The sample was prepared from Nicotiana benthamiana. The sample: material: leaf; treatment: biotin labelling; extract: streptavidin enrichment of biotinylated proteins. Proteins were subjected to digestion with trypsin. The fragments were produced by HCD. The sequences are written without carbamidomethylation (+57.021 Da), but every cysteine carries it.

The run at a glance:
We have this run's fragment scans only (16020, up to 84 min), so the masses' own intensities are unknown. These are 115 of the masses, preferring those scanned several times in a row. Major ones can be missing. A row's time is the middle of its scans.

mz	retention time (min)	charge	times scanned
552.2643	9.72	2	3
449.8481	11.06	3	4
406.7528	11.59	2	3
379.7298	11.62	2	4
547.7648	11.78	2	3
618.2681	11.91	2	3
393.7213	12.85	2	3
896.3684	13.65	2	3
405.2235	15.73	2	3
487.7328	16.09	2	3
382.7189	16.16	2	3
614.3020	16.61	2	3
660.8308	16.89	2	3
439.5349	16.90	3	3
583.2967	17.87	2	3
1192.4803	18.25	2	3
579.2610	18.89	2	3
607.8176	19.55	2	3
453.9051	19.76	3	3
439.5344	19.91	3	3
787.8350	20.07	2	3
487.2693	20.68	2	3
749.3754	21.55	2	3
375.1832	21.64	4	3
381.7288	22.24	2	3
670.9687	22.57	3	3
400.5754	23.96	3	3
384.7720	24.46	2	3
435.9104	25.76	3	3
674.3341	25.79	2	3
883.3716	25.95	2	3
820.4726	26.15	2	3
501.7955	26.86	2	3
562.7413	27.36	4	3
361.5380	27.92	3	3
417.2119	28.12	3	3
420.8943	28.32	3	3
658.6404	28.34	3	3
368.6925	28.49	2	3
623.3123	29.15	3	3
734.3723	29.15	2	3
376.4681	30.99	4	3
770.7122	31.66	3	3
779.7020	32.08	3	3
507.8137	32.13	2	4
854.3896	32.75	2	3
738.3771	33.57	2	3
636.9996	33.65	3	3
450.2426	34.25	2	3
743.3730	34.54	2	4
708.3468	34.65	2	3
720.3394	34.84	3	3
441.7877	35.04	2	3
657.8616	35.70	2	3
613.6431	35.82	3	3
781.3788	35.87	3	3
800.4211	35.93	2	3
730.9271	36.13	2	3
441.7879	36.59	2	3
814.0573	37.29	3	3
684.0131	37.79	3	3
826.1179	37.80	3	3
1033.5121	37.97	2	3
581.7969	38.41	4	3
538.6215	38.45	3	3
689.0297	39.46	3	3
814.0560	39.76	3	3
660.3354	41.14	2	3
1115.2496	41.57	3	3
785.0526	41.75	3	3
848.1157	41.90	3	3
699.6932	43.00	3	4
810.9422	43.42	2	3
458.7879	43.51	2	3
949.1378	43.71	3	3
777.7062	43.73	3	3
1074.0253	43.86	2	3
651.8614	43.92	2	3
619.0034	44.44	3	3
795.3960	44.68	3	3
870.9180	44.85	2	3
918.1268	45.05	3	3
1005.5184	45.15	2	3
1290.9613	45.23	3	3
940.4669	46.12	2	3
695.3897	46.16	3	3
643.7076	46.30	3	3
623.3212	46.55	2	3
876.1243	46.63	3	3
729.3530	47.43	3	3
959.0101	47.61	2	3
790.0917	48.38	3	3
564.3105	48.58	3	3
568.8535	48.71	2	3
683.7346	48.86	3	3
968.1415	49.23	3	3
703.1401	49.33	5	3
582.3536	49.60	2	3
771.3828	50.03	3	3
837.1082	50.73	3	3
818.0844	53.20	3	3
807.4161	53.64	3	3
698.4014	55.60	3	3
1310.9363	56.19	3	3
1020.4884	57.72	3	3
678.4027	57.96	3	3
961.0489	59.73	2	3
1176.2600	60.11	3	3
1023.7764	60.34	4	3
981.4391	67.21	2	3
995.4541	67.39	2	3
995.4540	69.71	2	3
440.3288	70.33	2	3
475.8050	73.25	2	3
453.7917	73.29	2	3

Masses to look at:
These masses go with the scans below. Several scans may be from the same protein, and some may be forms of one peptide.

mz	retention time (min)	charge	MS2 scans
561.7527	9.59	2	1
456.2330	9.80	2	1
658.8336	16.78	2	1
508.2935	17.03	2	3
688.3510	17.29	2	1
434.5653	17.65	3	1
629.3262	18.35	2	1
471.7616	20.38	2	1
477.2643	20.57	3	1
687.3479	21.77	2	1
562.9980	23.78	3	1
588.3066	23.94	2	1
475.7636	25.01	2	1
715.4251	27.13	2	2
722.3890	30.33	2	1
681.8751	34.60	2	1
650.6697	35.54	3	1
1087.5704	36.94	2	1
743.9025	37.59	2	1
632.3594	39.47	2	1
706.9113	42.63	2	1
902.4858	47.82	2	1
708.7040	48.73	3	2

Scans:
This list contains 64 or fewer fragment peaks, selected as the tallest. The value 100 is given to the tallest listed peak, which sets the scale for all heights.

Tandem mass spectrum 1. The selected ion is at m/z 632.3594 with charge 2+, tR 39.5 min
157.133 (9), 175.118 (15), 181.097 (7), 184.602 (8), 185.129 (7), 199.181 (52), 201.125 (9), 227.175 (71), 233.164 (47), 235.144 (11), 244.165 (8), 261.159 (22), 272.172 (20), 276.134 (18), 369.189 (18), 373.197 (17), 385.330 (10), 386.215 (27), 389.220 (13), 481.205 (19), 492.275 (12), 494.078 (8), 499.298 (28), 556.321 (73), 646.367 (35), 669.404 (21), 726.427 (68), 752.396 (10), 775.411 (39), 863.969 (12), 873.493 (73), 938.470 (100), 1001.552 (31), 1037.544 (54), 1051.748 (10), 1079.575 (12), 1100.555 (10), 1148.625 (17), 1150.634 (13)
Candidates:
1. LLVYEFLPNR, probability 0.99
Labelled peaks: 938.470 (y7), 227.175 (b2), 1037.544 (y8), 199.181 (a2), 775.411 (y6), 646.367 (y5), 499.298 (y4), 386.215 (y3), 369.189 (y3-NH3), 175.118 (y1), 1150.634 (y9)
Probably mixed in: IFQFGLGGGIPR (2+, m/z 631.36): 261.159 (b2), 272.172 (y2), 389.220 (b3), 556.321 (y6), 669.404 (y7), 726.427 (y8), 873.493 (y9), 1001.552 (y10), 1148.625 (y11)

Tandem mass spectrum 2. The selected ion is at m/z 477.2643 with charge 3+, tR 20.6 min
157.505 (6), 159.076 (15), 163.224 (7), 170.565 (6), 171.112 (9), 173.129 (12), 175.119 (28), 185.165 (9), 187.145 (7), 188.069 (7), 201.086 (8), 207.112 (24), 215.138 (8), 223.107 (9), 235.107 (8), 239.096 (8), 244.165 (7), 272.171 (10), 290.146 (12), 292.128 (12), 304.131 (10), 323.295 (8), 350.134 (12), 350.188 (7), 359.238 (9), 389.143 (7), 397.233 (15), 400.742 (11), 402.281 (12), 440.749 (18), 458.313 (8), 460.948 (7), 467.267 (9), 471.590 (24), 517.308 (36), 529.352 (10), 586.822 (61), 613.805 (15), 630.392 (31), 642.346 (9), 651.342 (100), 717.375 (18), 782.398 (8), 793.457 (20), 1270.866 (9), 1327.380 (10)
Candidates:
1. KEGSIDRDAVLAR, probability 0.99
Labelled peaks: 651.342 (y12++), 586.822 (y11++), 175.119 (y1), 471.590 (parent-NH3+++), 400.742 (y7++), 529.352 (y5), 359.238 (y3), 642.346 (y12-H2O++), 458.313 (y4)

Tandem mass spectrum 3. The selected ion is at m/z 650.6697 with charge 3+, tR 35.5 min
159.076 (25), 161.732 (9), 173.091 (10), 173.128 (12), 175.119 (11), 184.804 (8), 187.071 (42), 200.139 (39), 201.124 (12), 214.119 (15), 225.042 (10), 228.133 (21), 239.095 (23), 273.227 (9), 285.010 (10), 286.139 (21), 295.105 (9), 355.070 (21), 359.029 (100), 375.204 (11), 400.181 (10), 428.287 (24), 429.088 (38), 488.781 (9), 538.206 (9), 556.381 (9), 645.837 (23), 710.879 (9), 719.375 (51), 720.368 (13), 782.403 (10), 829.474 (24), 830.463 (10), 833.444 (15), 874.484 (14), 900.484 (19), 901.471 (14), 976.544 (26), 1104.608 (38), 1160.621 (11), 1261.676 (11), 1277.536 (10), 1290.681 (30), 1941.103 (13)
Candidates:
1. DAVNLFGEGAFSGEKPAIK, probability 0.99
Labelled peaks: 719.375 (y14++), 187.071 (b2), 1104.608 (y11), 1290.681 (y13), 976.544 (y9), 159.076 (a2), 829.474 (y8), 428.287 (y4), 645.837 (y13++), 286.139 (b3), 375.204 (NLF internal), 400.181 (b4), 556.381 (y5), 488.781 (y9++)

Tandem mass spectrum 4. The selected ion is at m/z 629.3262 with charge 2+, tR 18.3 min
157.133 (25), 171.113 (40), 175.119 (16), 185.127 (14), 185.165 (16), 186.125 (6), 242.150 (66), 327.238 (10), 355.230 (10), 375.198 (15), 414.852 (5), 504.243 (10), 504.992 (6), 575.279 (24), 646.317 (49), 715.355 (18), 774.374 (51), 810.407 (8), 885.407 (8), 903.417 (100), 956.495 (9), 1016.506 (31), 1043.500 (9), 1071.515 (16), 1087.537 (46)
Candidates:
1. AVAIEQAAEAER, probability 0.99
Labelled peaks: 903.417 (y8), 242.150 (b3), 774.374 (y7), 646.317 (y6), 1087.537 (y10), 171.113 (b2), 1016.506 (y9), 157.133 (AI-CO internal), 575.279 (y5), 175.119 (y1), 375.198 (y3), 185.127 (AI internal), 327.238 (a4), 504.243 (y4), 355.230 (b4), 885.407 (y8-H2O)

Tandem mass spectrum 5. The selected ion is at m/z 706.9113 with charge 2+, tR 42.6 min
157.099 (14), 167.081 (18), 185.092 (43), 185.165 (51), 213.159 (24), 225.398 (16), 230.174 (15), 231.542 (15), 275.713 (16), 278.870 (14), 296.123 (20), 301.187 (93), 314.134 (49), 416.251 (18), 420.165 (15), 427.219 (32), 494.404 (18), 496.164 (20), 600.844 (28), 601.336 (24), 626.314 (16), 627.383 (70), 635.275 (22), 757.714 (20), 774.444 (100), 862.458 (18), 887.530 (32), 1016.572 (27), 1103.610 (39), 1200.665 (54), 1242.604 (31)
Candidates:
1. LVPSEIFPLEIR, probability 0.99
Labelled peaks: 774.444 (y6), 627.383 (y5), 1200.665 (y10), 185.165 (a2), 314.134 (PSE internal), 185.092 (PS internal), 1103.610 (y9), 887.530 (y7), 427.219 (PSEI internal), 600.844 (y10++), 1016.572 (y8), 213.159 (b2), 296.123 (PSE-H2O internal), 167.081 (PS-H2O internal), 157.099 (PS-CO internal)

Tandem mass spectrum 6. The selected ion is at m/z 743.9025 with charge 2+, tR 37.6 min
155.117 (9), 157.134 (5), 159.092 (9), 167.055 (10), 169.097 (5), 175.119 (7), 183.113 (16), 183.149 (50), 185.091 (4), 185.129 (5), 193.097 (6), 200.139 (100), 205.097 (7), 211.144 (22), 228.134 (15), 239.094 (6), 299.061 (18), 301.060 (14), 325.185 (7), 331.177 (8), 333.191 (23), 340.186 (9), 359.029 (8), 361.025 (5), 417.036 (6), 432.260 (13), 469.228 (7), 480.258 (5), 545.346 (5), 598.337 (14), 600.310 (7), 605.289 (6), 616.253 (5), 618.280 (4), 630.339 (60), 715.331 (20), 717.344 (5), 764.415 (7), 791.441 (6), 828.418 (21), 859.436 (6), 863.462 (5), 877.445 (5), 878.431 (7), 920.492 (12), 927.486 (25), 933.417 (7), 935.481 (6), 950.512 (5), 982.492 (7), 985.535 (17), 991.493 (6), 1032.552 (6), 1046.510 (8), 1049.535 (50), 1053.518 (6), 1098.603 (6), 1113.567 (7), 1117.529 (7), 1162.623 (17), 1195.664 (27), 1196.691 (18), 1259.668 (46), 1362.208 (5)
Candidates:
1. NIPIEEM[Oxidation]VIVWK, probability 0.99
Labelled peaks: 200.139 (a2), 630.339 (y10++), 183.149 (IP-CO internal), 1049.535 (y8), 1259.668 (y10), 1195.664 (y10-CH4SO), 333.191 (y2), 211.144 (IP internal), 715.331 (PIEEM[Oxidation]V internal), 985.535 (y8-CH4SO), 1162.623 (y9), 228.134 (b2), 598.337 (y10-CH4SO++), 432.260 (y3), 920.492 (y7), 340.186 (PIE internal), 159.092 (imm. W), 469.228 (PIEE internal), 325.185 (b3), 791.441 (y6), 545.346 (y4)

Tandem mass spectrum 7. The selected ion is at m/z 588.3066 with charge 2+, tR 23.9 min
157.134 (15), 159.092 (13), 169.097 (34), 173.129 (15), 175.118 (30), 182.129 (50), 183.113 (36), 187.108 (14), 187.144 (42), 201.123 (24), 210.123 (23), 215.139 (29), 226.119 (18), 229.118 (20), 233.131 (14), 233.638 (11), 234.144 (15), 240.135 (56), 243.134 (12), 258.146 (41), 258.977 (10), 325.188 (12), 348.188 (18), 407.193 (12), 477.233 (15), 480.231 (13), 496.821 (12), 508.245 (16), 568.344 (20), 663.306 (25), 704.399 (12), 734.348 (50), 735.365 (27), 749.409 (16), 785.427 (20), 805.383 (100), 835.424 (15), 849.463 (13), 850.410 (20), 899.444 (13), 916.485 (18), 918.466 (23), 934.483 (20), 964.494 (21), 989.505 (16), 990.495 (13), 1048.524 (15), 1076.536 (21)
Candidates:
1. VSAIAAWENSK, probability 0.99
Labelled peaks: 805.383 (y7), 240.135 (b3-H2O), 734.348 (y6), 258.146 (b3), 169.097 (b2-H2O), 663.306 (y5), 918.466 (y8), 1076.536 (y10), 348.188 (y3), 989.505 (y9), 234.144 (y2), 477.233 (y4), 187.108 (b2), 159.092 (imm. W)

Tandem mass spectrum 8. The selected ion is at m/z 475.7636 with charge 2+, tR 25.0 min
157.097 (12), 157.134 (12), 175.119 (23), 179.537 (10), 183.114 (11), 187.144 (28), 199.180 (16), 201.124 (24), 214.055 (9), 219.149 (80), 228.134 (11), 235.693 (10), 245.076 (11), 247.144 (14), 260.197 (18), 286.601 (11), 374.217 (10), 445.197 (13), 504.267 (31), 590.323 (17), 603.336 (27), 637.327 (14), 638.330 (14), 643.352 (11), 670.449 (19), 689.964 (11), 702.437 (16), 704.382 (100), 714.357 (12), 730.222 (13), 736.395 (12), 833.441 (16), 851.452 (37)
Candidates:
1. VFTVDELK, probability 0.99
Labelled peaks: 704.382 (y6), 219.149 (a2), 851.452 (y7), 504.267 (y4), 603.336 (y5), 201.124 (TV internal), 260.197 (y2), 833.441 (y7-H2O), 247.144 (b2), 245.076 (DE internal), 183.114 (TV-H2O internal)

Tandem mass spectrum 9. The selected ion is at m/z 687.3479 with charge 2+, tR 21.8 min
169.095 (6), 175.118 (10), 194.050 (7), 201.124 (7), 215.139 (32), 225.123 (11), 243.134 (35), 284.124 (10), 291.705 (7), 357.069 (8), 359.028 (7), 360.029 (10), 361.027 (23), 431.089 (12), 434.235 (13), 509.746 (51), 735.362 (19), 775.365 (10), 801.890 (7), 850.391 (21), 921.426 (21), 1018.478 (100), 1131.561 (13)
Candidates:
1. EILPADSVDSATR, probability 0.99
Labelled peaks: 1018.478 (y10), 509.746 (y10++), 243.134 (b2), 215.139 (a2), 921.426 (y9), 850.391 (y8), 735.362 (y7), 1131.561 (y11), 434.235 (y4), 225.123 (b2-H2O), 175.118 (y1), 284.124 (PAD internal), 169.095 (PA internal)

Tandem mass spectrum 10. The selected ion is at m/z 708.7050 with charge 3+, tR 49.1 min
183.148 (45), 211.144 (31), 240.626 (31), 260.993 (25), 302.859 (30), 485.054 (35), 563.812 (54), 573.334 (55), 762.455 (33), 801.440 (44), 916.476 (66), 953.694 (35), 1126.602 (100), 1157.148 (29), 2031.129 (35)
Candidates:
1. EINM[Oxidation]PNGLLPLDDILEVGR, probability 0.60
2. something unlisted, probability 0.40
Labelled peaks: 1126.602 (y10), 916.476 (y8), 573.334 (y5), 563.812 (y10++), 183.148 (LP-CO internal), 801.440 (y7), 211.144 (LP internal)

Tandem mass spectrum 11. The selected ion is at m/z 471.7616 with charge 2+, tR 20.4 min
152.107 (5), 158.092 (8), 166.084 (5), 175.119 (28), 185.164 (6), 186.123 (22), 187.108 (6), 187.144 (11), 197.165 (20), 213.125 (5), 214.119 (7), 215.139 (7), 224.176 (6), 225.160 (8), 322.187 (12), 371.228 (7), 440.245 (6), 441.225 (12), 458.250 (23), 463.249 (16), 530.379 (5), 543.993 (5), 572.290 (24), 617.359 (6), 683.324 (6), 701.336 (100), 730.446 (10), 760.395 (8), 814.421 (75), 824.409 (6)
Candidates:
1. KIENPWR, probability 0.99
Labelled peaks: 701.336 (y5), 814.421 (y6), 175.119 (y1), 572.290 (y4), 458.250 (y3), 463.249 (parent-NH3++), 441.225 (y3-NH3), 158.092 (y1-NH3), 225.160 (b2-NH3), 371.228 (b3), 683.324 (y5-H2O), 224.176 (b2-H2O)

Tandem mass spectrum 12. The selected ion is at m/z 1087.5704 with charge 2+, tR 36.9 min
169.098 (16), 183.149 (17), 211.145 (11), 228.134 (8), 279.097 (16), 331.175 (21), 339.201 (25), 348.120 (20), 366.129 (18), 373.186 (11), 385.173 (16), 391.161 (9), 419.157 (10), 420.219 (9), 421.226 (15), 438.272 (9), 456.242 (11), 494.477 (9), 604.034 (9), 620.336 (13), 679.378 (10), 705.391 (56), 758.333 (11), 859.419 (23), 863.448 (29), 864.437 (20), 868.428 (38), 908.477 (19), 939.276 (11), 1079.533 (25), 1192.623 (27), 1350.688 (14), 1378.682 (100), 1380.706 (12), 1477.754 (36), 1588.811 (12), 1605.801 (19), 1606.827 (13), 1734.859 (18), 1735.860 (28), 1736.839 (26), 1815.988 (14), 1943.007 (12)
Candidates:
1. ITGSPIQVGEIDTSAPFQSVK, probability 0.90
Labelled peaks: 1378.682 (y13), 705.391 (y6), 1477.754 (y14), 863.448 (y8), 1192.623 (y11), 1079.533 (y10), 339.201 (PIQ internal), 1605.801 (y15), 908.477 (y17++), 183.149 (PI-CO internal), 169.098 (AP internal), 1943.007 (y19-NH3), 1380.706 (b14-H2O), 1588.811 (y15-NH3), 373.186 (PFQ internal), 211.145 (PI internal), 456.242 (b5), 679.378 (b7-H2O), 438.272 (PIQV internal), 228.134 (QV internal)

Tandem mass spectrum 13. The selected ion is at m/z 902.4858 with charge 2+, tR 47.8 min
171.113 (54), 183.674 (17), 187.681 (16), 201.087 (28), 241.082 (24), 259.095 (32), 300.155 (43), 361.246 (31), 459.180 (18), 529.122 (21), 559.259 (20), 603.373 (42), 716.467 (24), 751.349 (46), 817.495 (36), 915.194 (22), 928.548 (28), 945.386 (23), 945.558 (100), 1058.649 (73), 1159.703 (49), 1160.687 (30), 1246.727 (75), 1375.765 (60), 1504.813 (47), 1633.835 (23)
Candidates:
1. VAEEESTLQTLLETLK, probability 0.99
Labelled peaks: 945.558 (y8), 1246.727 (y11), 1058.649 (y9), 1375.765 (y12), 171.113 (b2), 1159.703 (y10), 1504.813 (y13), 300.155 (b3), 603.373 (y5), 817.495 (y7), 259.095 (EE internal), 361.246 (y3), 201.087 (AE internal), 928.548 (y8-NH3), 241.082 (EE-H2O internal), 716.467 (y6), 1633.835 (y14)

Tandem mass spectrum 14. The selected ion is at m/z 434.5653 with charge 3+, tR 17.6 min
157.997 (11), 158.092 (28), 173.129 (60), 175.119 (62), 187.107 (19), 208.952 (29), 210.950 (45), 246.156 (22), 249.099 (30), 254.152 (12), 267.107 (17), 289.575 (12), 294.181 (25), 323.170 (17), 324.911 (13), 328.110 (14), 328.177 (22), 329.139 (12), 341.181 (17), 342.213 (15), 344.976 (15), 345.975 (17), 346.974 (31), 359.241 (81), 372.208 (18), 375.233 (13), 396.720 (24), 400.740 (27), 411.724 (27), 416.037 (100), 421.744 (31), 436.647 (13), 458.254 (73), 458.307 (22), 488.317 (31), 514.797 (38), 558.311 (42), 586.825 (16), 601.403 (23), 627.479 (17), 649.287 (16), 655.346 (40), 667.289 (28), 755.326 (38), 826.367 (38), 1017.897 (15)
Compared with scan 2, this peptide measures about 128.10 Da lighter. Recurring here: that scan's y1, y3, y4, y7++ and y11++.
Candidates:
1. EGSIDRDAVLAR, probability 0.99
Labelled peaks: 359.241 (y3), 458.254 (y8++), 175.119 (y1), 558.311 (y10++), 514.797 (y9++), 755.326 (b7-H2O), 826.367 (b8-H2O), 158.092 (y1-NH3), 400.740 (y7++), 246.156 (y2), 458.307 (y4), 586.825 (y11++), 342.213 (y3-NH3)

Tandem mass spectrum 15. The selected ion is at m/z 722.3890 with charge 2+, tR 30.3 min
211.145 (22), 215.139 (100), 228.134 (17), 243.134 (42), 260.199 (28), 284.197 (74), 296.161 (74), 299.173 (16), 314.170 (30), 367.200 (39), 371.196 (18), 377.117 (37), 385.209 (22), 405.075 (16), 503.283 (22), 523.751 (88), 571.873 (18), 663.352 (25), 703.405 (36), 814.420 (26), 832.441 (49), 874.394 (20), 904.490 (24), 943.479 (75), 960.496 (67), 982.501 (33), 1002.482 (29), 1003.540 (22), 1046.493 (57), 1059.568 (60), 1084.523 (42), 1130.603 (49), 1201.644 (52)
Candidates:
1. EIAAVQESIDQLK, probability 0.99
Labelled peaks: 215.139 (a2), 943.479 (y8-NH3), 296.161 (b3-H2O), 960.496 (y8), 1059.568 (y9), 1201.644 (y11), 832.441 (y7), 1130.603 (y10), 243.134 (b2), 367.200 (b4-H2O), 703.405 (y6), 314.170 (b3), 260.199 (y2), 503.283 (y4), 385.209 (b4), 228.134 (VQ internal), 299.173 (AVQ internal)

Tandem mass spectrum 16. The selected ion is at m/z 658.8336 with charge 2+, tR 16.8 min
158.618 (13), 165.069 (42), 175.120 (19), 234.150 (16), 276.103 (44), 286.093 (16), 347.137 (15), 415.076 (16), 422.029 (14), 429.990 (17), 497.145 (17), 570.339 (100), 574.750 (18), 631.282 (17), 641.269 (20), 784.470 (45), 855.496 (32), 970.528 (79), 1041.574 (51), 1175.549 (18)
Candidates:
1. M[Oxidation]QADATLPVAQR, probability 0.99
Labelled peaks: 570.339 (y5), 970.528 (y9), 1041.574 (y10), 784.470 (y7), 276.103 (b2), 175.120 (y1), 347.137 (b3)

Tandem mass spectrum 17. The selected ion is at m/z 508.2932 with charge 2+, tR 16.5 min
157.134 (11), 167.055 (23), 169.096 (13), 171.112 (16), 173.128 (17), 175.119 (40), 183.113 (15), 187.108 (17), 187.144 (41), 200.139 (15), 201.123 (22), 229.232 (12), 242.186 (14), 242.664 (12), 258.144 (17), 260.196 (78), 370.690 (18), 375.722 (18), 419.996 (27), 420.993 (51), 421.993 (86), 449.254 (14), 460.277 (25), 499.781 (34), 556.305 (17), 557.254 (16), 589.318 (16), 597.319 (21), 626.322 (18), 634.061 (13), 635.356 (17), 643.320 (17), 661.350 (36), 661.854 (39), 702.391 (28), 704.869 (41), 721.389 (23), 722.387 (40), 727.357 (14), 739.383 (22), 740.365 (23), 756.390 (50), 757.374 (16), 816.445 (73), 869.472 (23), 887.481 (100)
Candidates:
1. KANLEAELK, probability 0.99
Labelled peaks: 887.481 (y8), 260.196 (y2), 816.445 (y7), 756.390 (b7), 499.781 (parent-NH3++), 460.277 (y4), 869.472 (b8), 556.305 (b5), 589.318 (y5), 183.113 (b2-NH3), 200.139 (b2), 242.186 (y2-H2O)

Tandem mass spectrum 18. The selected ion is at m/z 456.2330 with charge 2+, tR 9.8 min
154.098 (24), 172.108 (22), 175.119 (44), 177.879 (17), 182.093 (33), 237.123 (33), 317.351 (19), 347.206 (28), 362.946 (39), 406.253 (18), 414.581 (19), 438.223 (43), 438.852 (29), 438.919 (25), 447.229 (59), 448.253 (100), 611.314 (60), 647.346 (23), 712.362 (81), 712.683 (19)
Candidates:
1. QATYTTAR, probability 0.99
Labelled peaks: 448.253 (y4), 712.362 (y6), 611.314 (y5), 447.229 (parent-H2O++), 175.119 (y1), 182.093 (b2-H2O), 347.206 (y3), 172.108 (a2)

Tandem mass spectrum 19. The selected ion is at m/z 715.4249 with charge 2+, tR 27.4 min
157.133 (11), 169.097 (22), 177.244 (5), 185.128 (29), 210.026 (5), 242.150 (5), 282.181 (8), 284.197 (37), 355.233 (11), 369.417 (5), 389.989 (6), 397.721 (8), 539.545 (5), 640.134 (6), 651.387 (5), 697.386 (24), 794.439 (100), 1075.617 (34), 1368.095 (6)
Candidates:
1. AIVAPALPPPEQVK, probability 0.90
Labelled peaks: 794.439 (y7), 284.197 (b3), 1075.617 (y10), 185.128 (b2), 697.386 (y6), 169.097 (AP internal), 157.133 (a2), 355.233 (b4), 282.181 (PAL internal), 397.721 (y7++)

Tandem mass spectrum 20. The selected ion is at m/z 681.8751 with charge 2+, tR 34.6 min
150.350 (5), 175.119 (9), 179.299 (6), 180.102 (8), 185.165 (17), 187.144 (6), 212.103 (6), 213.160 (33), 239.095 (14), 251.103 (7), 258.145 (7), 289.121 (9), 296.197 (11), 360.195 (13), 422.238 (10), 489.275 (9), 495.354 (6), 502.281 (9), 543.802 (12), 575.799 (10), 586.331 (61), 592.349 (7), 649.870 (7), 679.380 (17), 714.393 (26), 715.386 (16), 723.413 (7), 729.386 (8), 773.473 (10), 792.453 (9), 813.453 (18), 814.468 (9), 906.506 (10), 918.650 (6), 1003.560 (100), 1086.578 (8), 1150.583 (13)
Candidates:
1. VLM[Oxidation]PNISGIFQK, probability 0.99
Labelled peaks: 1003.560 (y9), 213.160 (b2), 185.165 (a2), 679.380 (y6), 360.195 (b3), 1150.583 (y10), 543.802 (y10-CH4SO++), 296.197 (b3-CH4SO), 575.799 (y10++), 422.238 (y3), 906.506 (y8), 792.453 (y7), 502.281 (y9++), 258.145 (y2-NH3), 592.349 (y5), 212.103 (PN internal)

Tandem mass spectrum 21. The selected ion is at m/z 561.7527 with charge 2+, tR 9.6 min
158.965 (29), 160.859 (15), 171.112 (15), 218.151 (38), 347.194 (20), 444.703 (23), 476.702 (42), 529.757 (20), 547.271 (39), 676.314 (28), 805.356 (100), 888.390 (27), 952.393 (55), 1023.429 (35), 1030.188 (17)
Candidates:
1. VAM[Oxidation]EEAEEAK, probability 0.99
Labelled peaks: 805.356 (y7), 952.393 (y8), 476.702 (y8++), 547.271 (y5), 218.151 (y2), 1023.429 (y9), 676.314 (y6), 888.390 (y8-CH4SO), 444.703 (y8-CH4SO++), 529.757 (parent-CH4SO++), 347.194 (y3), 171.112 (b2)

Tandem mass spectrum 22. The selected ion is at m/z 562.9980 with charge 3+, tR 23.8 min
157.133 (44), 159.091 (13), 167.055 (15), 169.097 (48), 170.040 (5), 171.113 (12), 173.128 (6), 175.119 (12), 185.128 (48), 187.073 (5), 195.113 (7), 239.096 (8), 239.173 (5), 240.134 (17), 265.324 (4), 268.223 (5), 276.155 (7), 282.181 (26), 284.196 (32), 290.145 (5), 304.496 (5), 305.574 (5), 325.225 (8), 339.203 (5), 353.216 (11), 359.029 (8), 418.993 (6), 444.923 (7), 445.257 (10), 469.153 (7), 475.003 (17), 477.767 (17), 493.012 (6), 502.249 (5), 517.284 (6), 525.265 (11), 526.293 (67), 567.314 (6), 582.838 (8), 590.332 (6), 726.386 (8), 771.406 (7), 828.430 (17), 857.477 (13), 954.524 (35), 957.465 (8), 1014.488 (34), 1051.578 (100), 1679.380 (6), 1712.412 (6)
Against scan 19, this peptide measures about 257.14 Da heavier. The peaks in common include that scan's b2 and b3. Moved by the same mass, divided by the ion's charge: scan 19's y6 to 954.524 (y8 here), y7 to 1051.578 (y9 here), y7++ to 526.293 (y9++ here).
Candidates:
1. AIVAPALPPPEQVKEK, probability 0.90
Labelled peaks: 1051.578 (y9), 526.293 (y9++), 185.128 (b2), 169.097 (AP internal), 157.133 (a2), 954.524 (y8), 284.196 (b3), 282.181 (PAL internal), 477.767 (y8++), 240.134 (APA internal), 857.477 (y7), 171.113 (VA internal), 353.216 (APAL internal), 582.838 (y10++), 195.113 (PP internal), 276.155 (y2), 517.284 (y9-H2O++), 339.203 (VAPA internal)

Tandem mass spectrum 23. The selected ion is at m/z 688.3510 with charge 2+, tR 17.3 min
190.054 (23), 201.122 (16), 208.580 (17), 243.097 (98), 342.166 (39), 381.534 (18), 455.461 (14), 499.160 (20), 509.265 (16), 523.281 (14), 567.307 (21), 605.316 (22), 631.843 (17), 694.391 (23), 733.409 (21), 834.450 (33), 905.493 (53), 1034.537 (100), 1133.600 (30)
Candidates:
1. [Acetyl]-AEVEATKVETEK, probability 0.99
Labelled peaks: 1034.537 (y9), 243.097 (b2), 905.493 (y8), 342.166 (b3), 834.450 (y7), 1133.600 (y10), 605.316 (y5), 733.409 (y6), 567.307 (y10++), 509.265 (y9-NH3++)

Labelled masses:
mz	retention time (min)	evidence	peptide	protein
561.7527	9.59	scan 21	VAM[Oxidation]EEAEEAK	WEB family protein At5g55860 (A0A1U7XP09)
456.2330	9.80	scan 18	QATYTTAR	dtc1
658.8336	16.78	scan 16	M[Oxidation]QADATLPVAQR	a variant or close relative of dtc1
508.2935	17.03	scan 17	KANLEAELK	Remorin-like isoform X1 (A0A1U7WU25)
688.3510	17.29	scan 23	[Acetyl]-AEVEATKVETEK	Remorin-like isoform X1 (A0A1U7WU25)
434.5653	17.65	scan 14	EGSIDRDAVLAR	Remorin-like isoform X1 (A0A1U7WU25)
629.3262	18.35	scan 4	AVAIEQAAEAER	a variant or close relative of WEB family protein At5g55860 (A0A1U7XP09)
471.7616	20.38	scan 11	KIENPWR	Sugar carrier protein C-like (A0A1U7XVK1)
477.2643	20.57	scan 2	KEGSIDRDAVLAR	Remorin-like isoform X1 (A0A1U7WU25)
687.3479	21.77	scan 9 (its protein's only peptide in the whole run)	EILPADSVDSATR	Serpin-ZX (A0A1U7WR73) (rests on one peptide)
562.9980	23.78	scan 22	AIVAPALPPPEQVKEK	a variant or close relative of Remorin-like isoform X1 (A0A1U7WU25)
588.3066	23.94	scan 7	VSAIAAWENSK	Remorin-like isoform X1 (A0A1U7WU25)
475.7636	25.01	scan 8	VFTVDELK	non-specific serine/threonine protein kinase (A0A1U7XNH6)
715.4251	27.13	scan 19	AIVAPALPPPEQVK	a variant or close relative of Remorin-like isoform X1 (A0A1U7WU25)
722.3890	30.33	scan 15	EIAAVQESIDQLK	WEB family protein At5g55860 (A0A1U7XP09) (or a close relative)
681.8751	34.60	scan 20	VLM[Oxidation]PNISGIFQK	WEB family protein At5g55860 (A0A1U7XP09)
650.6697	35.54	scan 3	DAVNLFGEGAFSGEKPAIK	WEB family protein At5g55860 (A0A1U7XP09)
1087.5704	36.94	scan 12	ITGSPIQVGEIDTSAPFQSVK	WEB family protein At5g55860 (A0A1U7XP09)
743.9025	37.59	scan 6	NIPIEEM[Oxidation]VIVWK	Sugar carrier protein C-like (A0A1U7XVK1)
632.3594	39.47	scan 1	LLVYEFLPNR	non-specific serine/threonine protein kinase (A0A1U7XNH6)
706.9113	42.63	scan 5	LVPSEIFPLEIR	Sugar carrier protein C-like (A0A1U7XVK1)
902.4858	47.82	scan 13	VAEEESTLQTLLETLK	WEB family protein At5g55860 (A0A1U7XP09)
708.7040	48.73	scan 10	EINM[Oxidation]PNGLLPLDDILEVGR (uncertain)	Uncharacterized protein LOC104229222 (A0A1U7WNG3), if the peptide is right

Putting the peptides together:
- Scans 1 and 8: 2 peptides of non-specific serine/threonine protein kinase (LOC104236293, A0A1U7XNH6, Nicotiana sylvestris). These scans cover residues 75-82 and 166-175 of its 432 residues.
- Scans 2, 7, 14, 17, 19, 22 and 23: 7 peptides of Remorin-like isoform X1 (LOC104227621, A0A1U7WU25, Nicotiana sylvestris) or of its close relatives.
- Scans 3, 4, 12, 13, 15, 20 and 21: 7 peptides of WEB family protein At5g55860 (LOC104236459, A0A1U7XP09, Nicotiana sylvestris) or of its close relatives.
- Scans 5, 6 and 11: 3 peptides of Sugar carrier protein C-like (LOC104237949, A0A1U7XVK1, Nicotiana sylvestris). These scans cover residues 265-271, 409-420 and 477-488 of its 523 residues.
- Scans 16 and 18: 2 peptides of Dicarboxylate/tricarboxylate carrier (dtc1, Q8SF04, Nicotiana tabacum) or of its close relatives.